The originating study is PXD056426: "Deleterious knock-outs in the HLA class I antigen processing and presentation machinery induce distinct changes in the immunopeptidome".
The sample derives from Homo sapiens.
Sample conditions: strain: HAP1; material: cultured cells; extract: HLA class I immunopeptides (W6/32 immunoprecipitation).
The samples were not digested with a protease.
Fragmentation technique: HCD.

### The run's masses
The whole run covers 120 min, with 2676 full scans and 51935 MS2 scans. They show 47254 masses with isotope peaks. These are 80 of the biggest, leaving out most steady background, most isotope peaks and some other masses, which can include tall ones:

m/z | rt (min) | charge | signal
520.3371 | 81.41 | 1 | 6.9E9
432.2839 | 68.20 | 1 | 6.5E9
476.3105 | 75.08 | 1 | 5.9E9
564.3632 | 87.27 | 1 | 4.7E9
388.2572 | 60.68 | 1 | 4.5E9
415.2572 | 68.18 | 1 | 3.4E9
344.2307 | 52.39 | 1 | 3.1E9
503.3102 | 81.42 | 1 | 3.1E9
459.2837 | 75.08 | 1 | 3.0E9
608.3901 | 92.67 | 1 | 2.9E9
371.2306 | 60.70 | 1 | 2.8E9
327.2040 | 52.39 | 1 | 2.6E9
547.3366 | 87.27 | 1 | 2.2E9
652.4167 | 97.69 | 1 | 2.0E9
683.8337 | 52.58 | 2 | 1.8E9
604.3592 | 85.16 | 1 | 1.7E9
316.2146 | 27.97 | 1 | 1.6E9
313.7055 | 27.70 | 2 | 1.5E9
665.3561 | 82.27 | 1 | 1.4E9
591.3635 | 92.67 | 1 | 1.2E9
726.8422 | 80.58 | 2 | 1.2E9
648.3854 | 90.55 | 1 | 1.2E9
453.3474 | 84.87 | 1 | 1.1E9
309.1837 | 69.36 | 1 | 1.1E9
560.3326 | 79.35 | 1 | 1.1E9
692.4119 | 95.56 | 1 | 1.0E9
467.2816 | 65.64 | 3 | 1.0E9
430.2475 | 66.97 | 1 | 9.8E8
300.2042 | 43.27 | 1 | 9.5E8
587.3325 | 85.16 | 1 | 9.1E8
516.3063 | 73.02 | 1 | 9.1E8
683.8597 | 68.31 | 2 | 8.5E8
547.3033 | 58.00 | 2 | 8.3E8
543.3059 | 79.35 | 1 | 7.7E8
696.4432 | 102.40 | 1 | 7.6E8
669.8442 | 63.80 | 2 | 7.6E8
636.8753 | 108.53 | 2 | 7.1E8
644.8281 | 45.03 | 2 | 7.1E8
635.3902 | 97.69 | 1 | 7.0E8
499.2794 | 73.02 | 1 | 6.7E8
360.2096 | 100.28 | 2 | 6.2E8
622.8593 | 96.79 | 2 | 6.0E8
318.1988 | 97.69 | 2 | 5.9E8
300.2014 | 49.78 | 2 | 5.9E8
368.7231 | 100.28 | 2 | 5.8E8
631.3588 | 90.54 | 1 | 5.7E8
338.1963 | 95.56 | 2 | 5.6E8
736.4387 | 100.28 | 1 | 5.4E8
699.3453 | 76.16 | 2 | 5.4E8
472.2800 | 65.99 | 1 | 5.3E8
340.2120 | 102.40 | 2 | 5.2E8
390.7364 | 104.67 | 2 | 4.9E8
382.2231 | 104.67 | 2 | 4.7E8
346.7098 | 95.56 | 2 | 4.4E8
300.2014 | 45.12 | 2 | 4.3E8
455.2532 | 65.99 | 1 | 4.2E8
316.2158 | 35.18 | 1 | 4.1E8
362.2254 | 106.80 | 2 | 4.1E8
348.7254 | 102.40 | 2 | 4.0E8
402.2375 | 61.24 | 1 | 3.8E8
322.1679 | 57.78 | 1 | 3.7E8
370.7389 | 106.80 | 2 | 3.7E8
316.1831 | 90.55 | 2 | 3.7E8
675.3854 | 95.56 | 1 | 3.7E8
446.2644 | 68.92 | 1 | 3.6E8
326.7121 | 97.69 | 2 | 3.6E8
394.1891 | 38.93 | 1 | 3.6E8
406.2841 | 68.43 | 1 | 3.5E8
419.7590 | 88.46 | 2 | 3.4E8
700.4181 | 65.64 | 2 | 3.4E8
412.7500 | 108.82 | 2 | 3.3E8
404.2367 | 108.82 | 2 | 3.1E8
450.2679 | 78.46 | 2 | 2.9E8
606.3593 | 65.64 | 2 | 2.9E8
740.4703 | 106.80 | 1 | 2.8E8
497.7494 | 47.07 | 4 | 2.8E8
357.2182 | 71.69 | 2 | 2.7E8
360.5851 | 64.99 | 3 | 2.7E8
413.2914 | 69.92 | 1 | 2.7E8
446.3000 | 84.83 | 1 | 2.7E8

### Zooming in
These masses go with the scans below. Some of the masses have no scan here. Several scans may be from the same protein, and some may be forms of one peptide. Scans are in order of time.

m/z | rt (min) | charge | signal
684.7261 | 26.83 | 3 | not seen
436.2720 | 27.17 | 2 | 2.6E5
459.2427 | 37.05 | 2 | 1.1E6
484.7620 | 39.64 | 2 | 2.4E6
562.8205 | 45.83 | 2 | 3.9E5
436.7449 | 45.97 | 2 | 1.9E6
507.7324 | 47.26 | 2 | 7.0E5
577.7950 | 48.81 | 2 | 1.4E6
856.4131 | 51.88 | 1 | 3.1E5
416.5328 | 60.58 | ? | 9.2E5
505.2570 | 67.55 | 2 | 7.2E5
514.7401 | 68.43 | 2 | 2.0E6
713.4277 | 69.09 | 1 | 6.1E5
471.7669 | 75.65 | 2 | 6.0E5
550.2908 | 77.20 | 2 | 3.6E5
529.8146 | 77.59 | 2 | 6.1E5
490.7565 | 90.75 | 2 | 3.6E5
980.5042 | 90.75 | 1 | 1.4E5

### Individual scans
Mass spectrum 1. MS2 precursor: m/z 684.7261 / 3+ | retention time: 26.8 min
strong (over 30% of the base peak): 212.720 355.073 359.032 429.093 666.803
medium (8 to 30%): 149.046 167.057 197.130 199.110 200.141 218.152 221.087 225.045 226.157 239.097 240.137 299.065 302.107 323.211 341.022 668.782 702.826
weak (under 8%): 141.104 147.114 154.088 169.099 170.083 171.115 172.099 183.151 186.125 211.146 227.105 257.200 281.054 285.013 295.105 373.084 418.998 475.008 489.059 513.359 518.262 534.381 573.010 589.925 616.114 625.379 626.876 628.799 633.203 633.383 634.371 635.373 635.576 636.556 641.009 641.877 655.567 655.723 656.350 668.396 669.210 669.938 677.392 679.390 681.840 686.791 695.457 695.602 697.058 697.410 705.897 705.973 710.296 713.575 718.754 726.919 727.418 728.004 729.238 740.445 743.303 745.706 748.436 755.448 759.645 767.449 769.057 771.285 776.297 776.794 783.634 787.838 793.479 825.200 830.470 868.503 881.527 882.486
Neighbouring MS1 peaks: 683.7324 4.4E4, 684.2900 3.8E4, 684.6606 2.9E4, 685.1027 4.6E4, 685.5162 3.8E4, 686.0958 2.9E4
Fragment matches: none made
Leading candidate: no peptide assigned

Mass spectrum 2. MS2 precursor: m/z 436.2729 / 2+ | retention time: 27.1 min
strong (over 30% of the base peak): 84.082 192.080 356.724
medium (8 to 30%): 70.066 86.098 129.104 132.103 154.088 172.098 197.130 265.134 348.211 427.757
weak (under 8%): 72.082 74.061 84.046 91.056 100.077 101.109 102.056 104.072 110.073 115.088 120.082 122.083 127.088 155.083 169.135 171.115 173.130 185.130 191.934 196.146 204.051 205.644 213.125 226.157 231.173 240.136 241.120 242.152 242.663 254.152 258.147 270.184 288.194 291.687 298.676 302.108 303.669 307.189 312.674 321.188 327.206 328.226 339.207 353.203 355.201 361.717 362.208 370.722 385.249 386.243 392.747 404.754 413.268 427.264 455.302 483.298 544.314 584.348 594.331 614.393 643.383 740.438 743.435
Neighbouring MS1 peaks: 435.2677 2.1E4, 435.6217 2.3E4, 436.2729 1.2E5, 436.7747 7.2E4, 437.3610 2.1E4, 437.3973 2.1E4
Fragment matches:
132.103,y1 +L
231.173,y2 +V
328.226,y3 +P
385.249,y4 +G
614.393,y6 +KT
743.435,y7 +E
258.147,b2 +KE
386.243,b3 +K
544.314,b5 +TG
321.188,b6^2 +P
740.438,b7 +V
370.722,b7^2
240.136,b2-H2O
241.120,b2-NH3
312.674,b6-NH3^2
361.717,b7-H2O^2
362.208,b7-NH3^2
101.109,a1
427.264,p-H2O^2
427.757,p-NH3^2
254.152,int. GPV
355.201,int. TGPV
70.066,immonium P
72.082,immonium V
74.061,immonium T
84.046,immonium E-H2O
84.082,immonium K-NH3
86.098,immonium L/I
102.056,immonium E
Leading candidate: KEKTGPVL (prob. 99%)

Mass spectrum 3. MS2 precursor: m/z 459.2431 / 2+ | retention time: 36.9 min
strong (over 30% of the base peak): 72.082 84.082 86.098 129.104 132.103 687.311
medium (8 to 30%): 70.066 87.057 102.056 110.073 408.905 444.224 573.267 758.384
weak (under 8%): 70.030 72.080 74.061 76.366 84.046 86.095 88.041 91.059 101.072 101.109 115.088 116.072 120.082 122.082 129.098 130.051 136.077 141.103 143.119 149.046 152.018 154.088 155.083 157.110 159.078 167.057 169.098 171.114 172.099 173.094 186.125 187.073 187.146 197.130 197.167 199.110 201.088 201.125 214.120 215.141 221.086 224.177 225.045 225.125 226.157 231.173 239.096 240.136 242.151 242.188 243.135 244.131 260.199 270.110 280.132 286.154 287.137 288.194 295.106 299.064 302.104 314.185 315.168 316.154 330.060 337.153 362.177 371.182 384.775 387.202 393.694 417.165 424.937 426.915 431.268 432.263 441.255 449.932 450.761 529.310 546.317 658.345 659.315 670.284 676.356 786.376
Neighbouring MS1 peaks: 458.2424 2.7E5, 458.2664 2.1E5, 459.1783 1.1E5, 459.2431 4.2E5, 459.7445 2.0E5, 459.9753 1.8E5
Fragment matches:
132.103,y1 +L
231.173,y2 +V
286.154,b2 +RE
387.202,b3 +T
444.224,b4 +G
573.267,b5 +E
287.137,b5^2
687.311,b6 +N
786.376,b7 +V
393.694,b7^2
670.284,b6-NH3
659.315,a6
758.384,a7
417.165,int. ETGE
72.080,immonium V
74.061,immonium T
84.046,immonium E-H2O
86.098,immonium L/I
87.057,immonium N
102.056,immonium E
Leading candidate: RETGENVL (prob. 99%)

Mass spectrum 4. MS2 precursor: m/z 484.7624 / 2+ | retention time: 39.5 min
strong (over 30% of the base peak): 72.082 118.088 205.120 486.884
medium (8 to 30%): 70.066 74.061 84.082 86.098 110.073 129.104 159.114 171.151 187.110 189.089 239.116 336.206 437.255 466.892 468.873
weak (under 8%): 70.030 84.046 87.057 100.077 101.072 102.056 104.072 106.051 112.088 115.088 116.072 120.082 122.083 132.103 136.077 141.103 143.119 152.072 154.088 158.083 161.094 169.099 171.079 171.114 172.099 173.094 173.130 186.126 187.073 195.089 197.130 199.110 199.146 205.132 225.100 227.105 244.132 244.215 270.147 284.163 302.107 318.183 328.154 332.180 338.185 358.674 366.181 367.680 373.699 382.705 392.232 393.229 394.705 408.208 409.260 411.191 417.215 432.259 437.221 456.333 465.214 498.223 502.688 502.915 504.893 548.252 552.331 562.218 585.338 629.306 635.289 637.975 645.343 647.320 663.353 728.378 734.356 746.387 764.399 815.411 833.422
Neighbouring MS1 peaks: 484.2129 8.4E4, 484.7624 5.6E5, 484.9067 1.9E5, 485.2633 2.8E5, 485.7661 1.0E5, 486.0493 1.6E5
Fragment matches:
118.088,y1 +V
205.120,y2 +S
199.146,b2 +VV
336.206,b3 +H
437.255,b4 +T
663.353,b6 +PE
332.180,b6^2
764.399,b7 +T
382.705,b7^2
100.077,y1-H2O
187.110,y2-H2O
645.343,b6-H2O
746.387,b7-H2O
373.699,b7-H2O^2
833.422,b8-H2O
171.151,a2
409.260,a4
161.094,int. TS-CO
171.079,int. TS-H2O
171.114,int. TP-CO
189.089,int. TS
199.110,int. TP
227.105,int. PE
239.116,int. HT
328.154,int. TPE
338.185,int. VHT
465.214,int. HTPE
70.066,immonium P
72.082,immonium V
74.061,immonium T
84.046,immonium E-H2O
102.056,immonium E
110.073,immonium H
Leading candidate: VVHTPETSV (prob. 99%)

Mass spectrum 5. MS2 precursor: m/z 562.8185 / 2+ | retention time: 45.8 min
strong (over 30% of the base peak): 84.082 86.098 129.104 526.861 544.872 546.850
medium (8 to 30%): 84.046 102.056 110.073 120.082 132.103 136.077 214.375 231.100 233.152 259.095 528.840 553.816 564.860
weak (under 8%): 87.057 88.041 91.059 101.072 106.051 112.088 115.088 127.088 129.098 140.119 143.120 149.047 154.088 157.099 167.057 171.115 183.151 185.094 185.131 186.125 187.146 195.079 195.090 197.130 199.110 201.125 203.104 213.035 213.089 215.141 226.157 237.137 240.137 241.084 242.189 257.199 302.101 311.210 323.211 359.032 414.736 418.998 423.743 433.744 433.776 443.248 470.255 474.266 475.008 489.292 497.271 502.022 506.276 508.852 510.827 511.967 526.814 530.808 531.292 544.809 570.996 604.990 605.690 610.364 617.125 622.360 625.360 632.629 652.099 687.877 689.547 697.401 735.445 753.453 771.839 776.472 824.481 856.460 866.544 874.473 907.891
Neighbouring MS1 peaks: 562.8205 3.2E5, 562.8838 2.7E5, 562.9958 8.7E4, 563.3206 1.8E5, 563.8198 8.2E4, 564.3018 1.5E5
Fragment matches:
132.103,y1 +L
233.152,y2 +T
625.360,y5 +KYT
753.453,y6 +K
866.544,y7 +I
433.776,y7^2
259.095,b2 +EE
215.141,y2-H2O
735.445,y6-H2O
489.292,y8-H2O^2
241.084,b2-H2O
610.364,b5-H2O
874.473,b7-H2O
102.056,a1
231.100,a2
553.816,p-H2O^2
84.046,immonium E-H2O
84.082,immonium K-NH3
86.098,immonium L/I
136.077,immonium Y
Leading candidate: EEIKKYTTL (prob. 99%)

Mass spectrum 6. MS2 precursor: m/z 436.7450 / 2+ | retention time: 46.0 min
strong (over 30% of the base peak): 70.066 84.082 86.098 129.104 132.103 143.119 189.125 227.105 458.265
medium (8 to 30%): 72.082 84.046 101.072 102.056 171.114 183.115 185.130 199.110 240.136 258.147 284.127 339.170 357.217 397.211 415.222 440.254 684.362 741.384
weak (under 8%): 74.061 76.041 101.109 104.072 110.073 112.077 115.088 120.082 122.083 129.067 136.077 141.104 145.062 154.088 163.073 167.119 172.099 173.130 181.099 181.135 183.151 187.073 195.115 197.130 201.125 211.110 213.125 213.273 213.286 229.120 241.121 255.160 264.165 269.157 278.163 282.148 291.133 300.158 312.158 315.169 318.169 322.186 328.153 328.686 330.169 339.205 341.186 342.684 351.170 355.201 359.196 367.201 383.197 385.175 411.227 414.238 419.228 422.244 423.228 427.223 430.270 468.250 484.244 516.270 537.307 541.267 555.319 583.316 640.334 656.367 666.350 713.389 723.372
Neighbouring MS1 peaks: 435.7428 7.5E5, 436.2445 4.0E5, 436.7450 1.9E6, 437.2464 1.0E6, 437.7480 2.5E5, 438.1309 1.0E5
Fragment matches:
132.103,y1 +L
189.125,y2 +G
318.169,y3 +E
415.222,y4 +P
516.270,y5 +T
258.147,b2 +KE
357.217,b3 +V
458.265,b4 +T
555.319,b5 +P
278.163,b5^2
684.362,b6 +E
342.684,b6^2
741.384,b7 +G
171.114,y2-H2O
300.158,y3-H2O
397.211,y4-H2O
240.136,b2-H2O
241.121,b2-NH3
339.205,b3-H2O
440.254,b4-H2O
537.307,b5-H2O
269.157,b5-H2O^2
666.350,b6-H2O
723.372,b7-H2O
101.109,a1
430.270,a4
656.367,a6
713.389,a7
173.130,int. VT-CO
181.099,int. TP-H2O
183.115,int. VT-H2O
187.073,int. EG
199.110,int. TP
201.125,int. VT
211.110,int. EV-H2O
227.105,int. PE
229.120,int. EV
284.127,int. PEG
312.158,int. EVT-H2O
328.153,int. TPE
330.169,int. EVT
385.175,int. TPEG
427.223,int. EVTP
70.066,immonium P
72.082,immonium V
74.061,immonium T
84.046,immonium E-H2O
84.082,immonium K-NH3
86.098,immonium L/I
102.056,immonium E
Leading candidate: KEVTPEGL (prob. 98%)

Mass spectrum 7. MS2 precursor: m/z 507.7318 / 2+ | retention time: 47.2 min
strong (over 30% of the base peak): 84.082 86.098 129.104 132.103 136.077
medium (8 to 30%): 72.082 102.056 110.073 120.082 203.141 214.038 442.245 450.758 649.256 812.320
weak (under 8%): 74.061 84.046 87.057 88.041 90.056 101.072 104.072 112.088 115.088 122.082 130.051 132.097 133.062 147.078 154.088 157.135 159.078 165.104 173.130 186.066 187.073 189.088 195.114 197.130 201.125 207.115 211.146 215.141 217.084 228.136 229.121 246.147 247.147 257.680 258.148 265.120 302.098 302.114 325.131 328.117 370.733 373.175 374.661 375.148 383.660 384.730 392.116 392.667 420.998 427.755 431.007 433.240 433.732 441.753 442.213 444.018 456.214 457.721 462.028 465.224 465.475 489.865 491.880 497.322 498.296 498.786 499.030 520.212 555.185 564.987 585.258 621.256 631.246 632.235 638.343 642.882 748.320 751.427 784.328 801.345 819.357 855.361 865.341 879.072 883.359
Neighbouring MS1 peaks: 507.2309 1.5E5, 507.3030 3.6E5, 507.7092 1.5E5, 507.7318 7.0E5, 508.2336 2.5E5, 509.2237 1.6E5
Fragment matches:
132.103,y1 +L
203.141,y2 +A
258.148,b2 +KE
373.175,b3 +D
520.212,b4 +M[Oxidation]
649.256,b5 +E
325.131,b5^2
812.320,b6 +Y
883.359,b7 +A
456.214,b4-CH4SO
585.258,b5-CH4SO
631.246,b5-H2O
632.235,b5-NH3
748.320,b6-CH4SO
819.357,b7-CH4SO
865.341,b7-H2O
621.256,a5
784.328,a6
855.361,a7
392.116,int. EDM[Oxidation]
555.185,int. DM[Oxidation]EY
84.046,immonium E-H2O
84.082,immonium K-NH3
86.098,immonium L/I
88.041,immonium D
102.056,immonium E
136.077,immonium Y
Leading candidate: KEDM[Oxidation]EYAL (prob. 99%)

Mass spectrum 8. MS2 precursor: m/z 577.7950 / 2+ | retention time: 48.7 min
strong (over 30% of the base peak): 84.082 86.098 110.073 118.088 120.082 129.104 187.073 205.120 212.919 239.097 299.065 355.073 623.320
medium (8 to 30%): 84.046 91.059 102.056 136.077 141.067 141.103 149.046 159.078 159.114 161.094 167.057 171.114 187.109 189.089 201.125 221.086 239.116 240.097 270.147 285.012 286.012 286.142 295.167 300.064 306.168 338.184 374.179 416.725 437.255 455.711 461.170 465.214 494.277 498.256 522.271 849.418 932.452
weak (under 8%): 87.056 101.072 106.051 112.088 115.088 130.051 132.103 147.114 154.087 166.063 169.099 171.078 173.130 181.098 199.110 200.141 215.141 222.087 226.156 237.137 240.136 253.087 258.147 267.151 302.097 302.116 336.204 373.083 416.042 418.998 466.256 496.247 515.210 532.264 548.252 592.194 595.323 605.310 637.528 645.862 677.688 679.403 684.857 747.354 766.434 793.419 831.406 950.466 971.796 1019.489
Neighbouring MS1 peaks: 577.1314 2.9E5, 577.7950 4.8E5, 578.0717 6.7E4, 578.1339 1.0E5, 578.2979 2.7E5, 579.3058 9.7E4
Compared with scan 4, this peptide measures about 186.07 Da heavier. Shared peaks include scan 4's y1 and y2. Shifted by that mass: scan 4's b3 to 522.271 (b5 here), b4 to 623.320 (b6 here), b6 to 849.418 (b8 here), b7 to 950.466 (b9 here).
Fragment matches:
118.088,y1 +V
205.120,y2 +S
306.168,y3 +T
532.264,y5 +PE
187.073,b2 +GE
286.142,b3 +V
522.271,b5 +VH
623.320,b6 +T
849.418,b8 +PE
950.466,b9 +T
187.109,y2-H2O
605.310,b6-H2O
831.406,b8-H2O
932.452,b9-H2O
1019.489,b10-H2O
159.078,a2
258.147,a3
494.277,a5
595.323,a6
336.204,int. VVH
338.184,int. VHT
437.255,int. VVHT
465.214,int. HTPE
84.046,immonium E-H2O
102.056,immonium E
110.073,immonium H
Leading candidate: GEVVHTPETSV (prob. 99%)

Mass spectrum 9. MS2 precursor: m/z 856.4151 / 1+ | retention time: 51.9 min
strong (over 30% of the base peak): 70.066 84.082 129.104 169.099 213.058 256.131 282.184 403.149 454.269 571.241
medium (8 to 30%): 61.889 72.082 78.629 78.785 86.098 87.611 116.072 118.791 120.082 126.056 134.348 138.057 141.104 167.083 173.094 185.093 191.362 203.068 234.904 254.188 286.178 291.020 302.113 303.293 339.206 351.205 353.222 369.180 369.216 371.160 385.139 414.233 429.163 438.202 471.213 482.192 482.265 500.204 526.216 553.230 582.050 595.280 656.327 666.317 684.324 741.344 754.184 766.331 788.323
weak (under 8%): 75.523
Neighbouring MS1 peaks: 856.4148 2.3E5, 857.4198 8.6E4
Fragment matches:
116.072,y1 +P
173.094,y2 +G
286.178,y3 +I
454.269,y5 +PA
656.327,y7 +DS
403.149,b4
500.204,b5 +P
571.241,b6 +A
684.324,b7 +I
741.344,b8 +G
339.206,y4-H2O
385.139,b4-H2O
482.192,b5-H2O
553.230,b6-H2O
666.317,b7-H2O
256.131,int. SPA
282.184,int. PAI
369.216,int. SPAI
371.160,int. DSPA
429.163,int. EDSP
70.066,immonium P
86.098,immonium L/I
Leading candidate: AEDSPAIGP (prob. 95%)

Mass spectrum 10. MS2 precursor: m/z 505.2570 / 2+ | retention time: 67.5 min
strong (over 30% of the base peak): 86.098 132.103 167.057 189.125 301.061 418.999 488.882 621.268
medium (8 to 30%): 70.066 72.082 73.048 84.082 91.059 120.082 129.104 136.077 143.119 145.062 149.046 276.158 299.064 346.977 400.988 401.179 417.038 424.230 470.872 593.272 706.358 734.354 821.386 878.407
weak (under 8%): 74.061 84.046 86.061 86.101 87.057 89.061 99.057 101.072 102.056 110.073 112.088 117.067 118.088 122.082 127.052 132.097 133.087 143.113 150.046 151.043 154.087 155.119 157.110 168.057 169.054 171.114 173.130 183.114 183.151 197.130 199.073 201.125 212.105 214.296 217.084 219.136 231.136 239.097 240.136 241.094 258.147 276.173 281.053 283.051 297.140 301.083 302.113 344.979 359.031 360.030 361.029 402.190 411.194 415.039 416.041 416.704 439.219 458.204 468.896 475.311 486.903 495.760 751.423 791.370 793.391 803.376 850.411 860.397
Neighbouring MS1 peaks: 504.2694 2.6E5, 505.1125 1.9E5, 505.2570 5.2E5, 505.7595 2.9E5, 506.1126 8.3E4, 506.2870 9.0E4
Fragment matches:
132.103,y1 +L
189.125,y2 +G
276.158,y3 +S
401.179,b3 +RED
458.204,b4 +G
621.268,b5 +Y
734.354,b6 +L
821.386,b7 +S
411.194,b7^2
878.407,b8 +G
171.114,y2-H2O
258.147,y3-H2O
803.376,b7-H2O
402.190,b7-H2O^2
860.397,b8-H2O
593.272,a5
706.358,a6
793.391,a7
850.411,a8
84.046,immonium E-H2O
86.098,immonium L/I
102.056,immonium E
112.088,immonium R-NH3
136.077,immonium Y
Leading candidate: REDGYLSGL (prob. 99%)

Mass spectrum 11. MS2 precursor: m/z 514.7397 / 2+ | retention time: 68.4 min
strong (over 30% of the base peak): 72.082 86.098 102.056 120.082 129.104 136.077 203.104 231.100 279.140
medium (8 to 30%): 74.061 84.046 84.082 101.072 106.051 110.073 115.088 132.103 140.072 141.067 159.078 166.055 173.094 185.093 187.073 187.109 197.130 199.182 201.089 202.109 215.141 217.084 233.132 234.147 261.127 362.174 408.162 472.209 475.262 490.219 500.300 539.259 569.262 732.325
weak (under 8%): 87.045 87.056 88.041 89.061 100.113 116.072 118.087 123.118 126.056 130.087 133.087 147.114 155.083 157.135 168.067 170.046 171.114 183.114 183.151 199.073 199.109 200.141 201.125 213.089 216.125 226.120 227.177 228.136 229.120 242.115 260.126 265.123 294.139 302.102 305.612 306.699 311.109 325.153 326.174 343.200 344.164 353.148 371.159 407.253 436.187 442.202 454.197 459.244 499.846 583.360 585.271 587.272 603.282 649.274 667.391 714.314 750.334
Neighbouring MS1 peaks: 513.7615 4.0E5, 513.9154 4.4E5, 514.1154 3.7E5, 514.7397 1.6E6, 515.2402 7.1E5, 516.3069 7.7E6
Fragment matches:
132.103,y1 +L
279.140,y2 +M[Oxidation]
442.202,y3 +Y
539.259,y4 +P
231.100,b2 +TE
490.219,b5 +TGT
587.272,b6 +P
750.334,b7 +Y
215.141,y2-CH4SO
261.127,y2-H2O
475.262,y4-CH4SO
213.089,b2-H2O
371.159,b4-H2O
472.209,b5-H2O
569.262,b6-H2O
732.325,b7-H2O
74.061,a1
203.104,a2
242.115,int. TGT-H2O
260.126,int. TGT
344.164,int. TPY-H2O
362.174,int. TPY
408.162,int. PYM[Oxidation]
84.046,immonium E-H2O
86.098,immonium L/I
102.056,immonium E
136.077,immonium Y
Leading candidate: TETGTPYM[Oxidation]L (prob. 99%)

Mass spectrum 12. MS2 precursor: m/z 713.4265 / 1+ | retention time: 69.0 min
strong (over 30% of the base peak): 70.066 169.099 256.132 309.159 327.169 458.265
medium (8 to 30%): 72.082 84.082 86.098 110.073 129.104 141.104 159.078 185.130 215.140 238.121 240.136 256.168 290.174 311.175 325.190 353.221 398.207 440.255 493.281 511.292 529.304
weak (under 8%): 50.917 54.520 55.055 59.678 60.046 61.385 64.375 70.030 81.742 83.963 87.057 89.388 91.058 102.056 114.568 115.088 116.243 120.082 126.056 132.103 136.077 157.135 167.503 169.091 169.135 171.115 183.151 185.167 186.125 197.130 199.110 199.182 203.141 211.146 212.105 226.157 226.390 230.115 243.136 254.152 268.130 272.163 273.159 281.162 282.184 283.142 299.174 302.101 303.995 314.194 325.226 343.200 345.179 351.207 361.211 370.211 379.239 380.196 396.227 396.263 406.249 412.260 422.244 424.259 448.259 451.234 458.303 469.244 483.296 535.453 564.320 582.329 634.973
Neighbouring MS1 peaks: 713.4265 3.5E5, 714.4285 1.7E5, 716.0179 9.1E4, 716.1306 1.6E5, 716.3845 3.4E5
Fragment matches:
132.103,y1 +L
203.141,y2 +A
290.174,y3 +S
361.211,y4 +A
458.265,y5 +P
529.304,y6 +A
185.130,b2 +LA
256.168,b3 +A
353.221,b4 +P
424.259,b5 +A
511.292,b6 +S
582.329,b7 +A
272.163,y3-H2O
343.200,y4-H2O
440.255,y5-H2O
406.249,b5-H2O
493.281,b6-H2O
564.320,b7-H2O
157.135,a2
325.226,a4
396.263,a5
483.296,a6
212.105,int. ASA-H2O
230.115,int. ASA
238.121,int. PAS-H2O
240.136,int. AAP
256.132,int. PAS
311.175,int. AAPA
327.169,int. APAS
60.046,immonium S
70.066,immonium P
86.098,immonium L/I
Leading candidate: LAAPASAL (prob. 95%)

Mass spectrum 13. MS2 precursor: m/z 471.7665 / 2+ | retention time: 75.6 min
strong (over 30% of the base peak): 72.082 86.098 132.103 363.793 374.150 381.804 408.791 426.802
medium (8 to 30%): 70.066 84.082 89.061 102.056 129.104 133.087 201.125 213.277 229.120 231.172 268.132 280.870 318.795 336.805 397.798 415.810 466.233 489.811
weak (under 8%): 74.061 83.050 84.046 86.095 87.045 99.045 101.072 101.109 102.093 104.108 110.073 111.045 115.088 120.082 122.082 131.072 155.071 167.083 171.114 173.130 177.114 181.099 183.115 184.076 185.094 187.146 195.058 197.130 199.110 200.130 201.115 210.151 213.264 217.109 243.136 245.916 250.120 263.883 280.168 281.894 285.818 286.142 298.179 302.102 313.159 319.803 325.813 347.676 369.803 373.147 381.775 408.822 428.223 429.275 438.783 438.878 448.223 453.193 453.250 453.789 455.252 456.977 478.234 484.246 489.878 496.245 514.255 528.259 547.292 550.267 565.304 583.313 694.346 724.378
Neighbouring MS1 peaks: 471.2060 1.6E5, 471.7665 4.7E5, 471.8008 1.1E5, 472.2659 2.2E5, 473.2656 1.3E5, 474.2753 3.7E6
Fragment matches:
132.103,y1 +L
231.172,y2 +V
429.275,y4 +PT
229.120,b2 +VE
514.255,b5 +PST
496.245,b5-H2O
694.346,b7-H2O
201.125,a2
298.179,a3
268.132,int. PST-H2O
286.142,int. PST
484.246,int. PSTPT
583.313,int. PSTPTV
70.066,immonium P
72.082,immonium V
74.061,immonium T
84.046,immonium E-H2O
86.098,immonium L/I
102.056,immonium E
Leading candidate: VEPSTPTVL (prob. 60%); else EVGDIPTVL (prob. 20%); else TPVPSTEVI (prob. 5%)
Different peptides fit this precursor.

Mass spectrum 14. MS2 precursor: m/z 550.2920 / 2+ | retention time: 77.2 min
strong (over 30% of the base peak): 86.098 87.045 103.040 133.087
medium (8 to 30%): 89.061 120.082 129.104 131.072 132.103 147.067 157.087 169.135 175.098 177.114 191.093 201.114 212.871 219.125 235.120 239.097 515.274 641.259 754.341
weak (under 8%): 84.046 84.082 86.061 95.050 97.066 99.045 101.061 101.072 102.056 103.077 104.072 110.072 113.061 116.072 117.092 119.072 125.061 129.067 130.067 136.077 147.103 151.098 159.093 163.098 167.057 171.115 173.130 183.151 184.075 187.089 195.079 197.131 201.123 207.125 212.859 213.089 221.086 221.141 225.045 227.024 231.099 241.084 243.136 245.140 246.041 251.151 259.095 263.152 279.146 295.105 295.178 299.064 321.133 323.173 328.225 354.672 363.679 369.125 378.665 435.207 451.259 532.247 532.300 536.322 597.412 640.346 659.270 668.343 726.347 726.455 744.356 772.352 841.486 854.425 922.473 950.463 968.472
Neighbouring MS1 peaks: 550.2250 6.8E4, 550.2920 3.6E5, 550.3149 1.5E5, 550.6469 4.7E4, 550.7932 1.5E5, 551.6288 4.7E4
Fragment matches:
132.103,y1 +L
328.225,y3 +PV
597.412,y5 +RI
726.455,y6 +E
841.486,y7 +D
259.095,b2 +EE
659.270,b5 +DER
772.352,b6 +I
435.207,b7^2 +P
968.472,b8 +V
241.084,b2-H2O
641.259,b5-H2O
321.133,b5-H2O^2
754.341,b6-H2O
950.463,b8-H2O
102.056,a1
231.099,a2
744.356,a6
84.046,immonium E-H2O
86.098,immonium L/I
Leading candidate: EEDERIPVL (prob. 99%)

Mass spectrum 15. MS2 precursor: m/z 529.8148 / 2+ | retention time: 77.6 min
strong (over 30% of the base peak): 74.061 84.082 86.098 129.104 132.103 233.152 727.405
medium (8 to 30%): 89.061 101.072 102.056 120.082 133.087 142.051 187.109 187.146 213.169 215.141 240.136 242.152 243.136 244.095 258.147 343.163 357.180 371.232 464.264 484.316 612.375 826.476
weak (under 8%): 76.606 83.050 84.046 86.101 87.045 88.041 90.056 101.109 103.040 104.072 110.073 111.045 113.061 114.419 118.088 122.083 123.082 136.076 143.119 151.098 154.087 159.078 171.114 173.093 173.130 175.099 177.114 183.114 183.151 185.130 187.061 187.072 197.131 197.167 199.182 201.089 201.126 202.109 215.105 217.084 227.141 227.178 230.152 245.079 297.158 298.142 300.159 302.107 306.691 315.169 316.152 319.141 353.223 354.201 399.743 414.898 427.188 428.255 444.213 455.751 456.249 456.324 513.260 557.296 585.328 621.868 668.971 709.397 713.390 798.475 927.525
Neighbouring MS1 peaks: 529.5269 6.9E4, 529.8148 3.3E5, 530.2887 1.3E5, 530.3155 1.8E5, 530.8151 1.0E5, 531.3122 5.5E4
Fragment matches:
132.103,y1 +L
233.152,y2 +T
258.147,b2 +KE
371.232,b3 +I
484.316,b4 +I
612.375,b5 +Q
306.691,b5^2
727.405,b6 +D
826.476,b7 +V
927.525,b8 +T
464.264,b8^2
215.141,y2-H2O
557.296,y5-H2O
240.136,b2-H2O
353.223,b3-H2O
354.201,b3-NH3
709.397,b6-H2O
455.751,b8-NH3^2
101.109,a1
230.152,a2
456.324,a4
798.475,a7
173.130,int. VT-CO
183.114,int. VT-H2O
187.109,int. DV-CO
199.182,int. II-CO
201.126,int. VT
215.105,int. DV
227.178,int. II
242.152,int. IQ
243.136,int. EI
244.095,int. QD
298.142,int. DVT-H2O
316.152,int. DVT
343.163,int. QDV
357.180,int. IQD
444.213,int. QDVT
456.249,int. IQDV
74.061,immonium T
84.046,immonium E-H2O
84.082,immonium K-NH3
86.098,immonium L/I
88.041,immonium D
101.072,immonium Q
102.056,immonium E
Leading candidate: KEIIQDVTL (prob. 99%)

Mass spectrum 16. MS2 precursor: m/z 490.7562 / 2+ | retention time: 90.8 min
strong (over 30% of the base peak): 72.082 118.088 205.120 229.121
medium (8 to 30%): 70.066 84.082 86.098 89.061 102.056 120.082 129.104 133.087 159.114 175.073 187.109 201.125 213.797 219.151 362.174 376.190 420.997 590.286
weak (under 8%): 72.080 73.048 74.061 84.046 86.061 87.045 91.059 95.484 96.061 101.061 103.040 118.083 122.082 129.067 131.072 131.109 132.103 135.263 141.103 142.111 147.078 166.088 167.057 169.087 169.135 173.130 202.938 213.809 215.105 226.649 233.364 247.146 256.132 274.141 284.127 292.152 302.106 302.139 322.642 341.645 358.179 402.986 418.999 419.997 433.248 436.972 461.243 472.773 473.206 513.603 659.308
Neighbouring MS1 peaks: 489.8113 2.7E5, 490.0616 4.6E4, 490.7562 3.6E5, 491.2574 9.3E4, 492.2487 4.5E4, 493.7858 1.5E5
Fragment matches:
118.088,y1 +V
205.120,y2 +S
292.152,y3 +S
229.121,b2 +VE
376.190,b3 +F
590.286,b5 +VD
187.109,y2-H2O
274.141,y3-H2O
358.179,b3-H2O
201.125,a2
284.127,int. DVS-H2O
302.139,int. DVS
362.174,int. FVD
461.243,int. FVDV
72.080,immonium V
84.046,immonium E-H2O
102.056,immonium E
120.082,immonium F
Leading candidate: VEFVDVSSV (prob. 99%)

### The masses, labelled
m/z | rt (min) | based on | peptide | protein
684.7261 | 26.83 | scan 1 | unassigned | -
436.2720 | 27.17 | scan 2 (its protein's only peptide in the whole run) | KEKTGPVL | BIN3 (rests on one peptide)
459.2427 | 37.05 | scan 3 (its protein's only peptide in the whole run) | RETGENVL | GNE (rests on one peptide)
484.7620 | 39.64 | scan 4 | VVHTPETSV | SLC16A3
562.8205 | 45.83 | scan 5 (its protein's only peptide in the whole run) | EEIKKYTTL | BMP2K (rests on one peptide)
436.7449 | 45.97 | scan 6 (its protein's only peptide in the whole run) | KEVTPEGL | PAICS (rests on one peptide)
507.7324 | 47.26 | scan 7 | KEDM[Oxidation]EYAL | SRSF9
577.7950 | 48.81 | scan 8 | GEVVHTPETSV | SLC16A3
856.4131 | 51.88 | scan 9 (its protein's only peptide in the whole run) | AEDSPAIGP | MBTPS2 (rests on one peptide)
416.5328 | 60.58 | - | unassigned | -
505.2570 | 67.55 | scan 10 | REDGYLSGL | ITPKB
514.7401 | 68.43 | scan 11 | TETGTPYM[Oxidation]L | RRM1
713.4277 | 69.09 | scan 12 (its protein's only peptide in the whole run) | LAAPASAL | CTSD (rests on one peptide)
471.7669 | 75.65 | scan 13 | VEPSTPTVL (uncertain) | NCOR2, if the peptide is right
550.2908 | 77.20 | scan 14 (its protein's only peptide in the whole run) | EEDERIPVL | CCNI (rests on one peptide)
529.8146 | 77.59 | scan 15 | KEIIQDVTL | RUVBL1
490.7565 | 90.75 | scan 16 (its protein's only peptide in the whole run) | VEFVDVSSV | RBM39 (rests on one peptide)
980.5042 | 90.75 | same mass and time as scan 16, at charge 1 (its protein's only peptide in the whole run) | VEFVDVSSV | RBM39 (rests on one peptide)

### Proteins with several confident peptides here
- Scans 4 and 8: 2 peptides of Monocarboxylate transporter 4 (SLC16A3, O15427). These scans cover residues 455-465 of its 465 residues.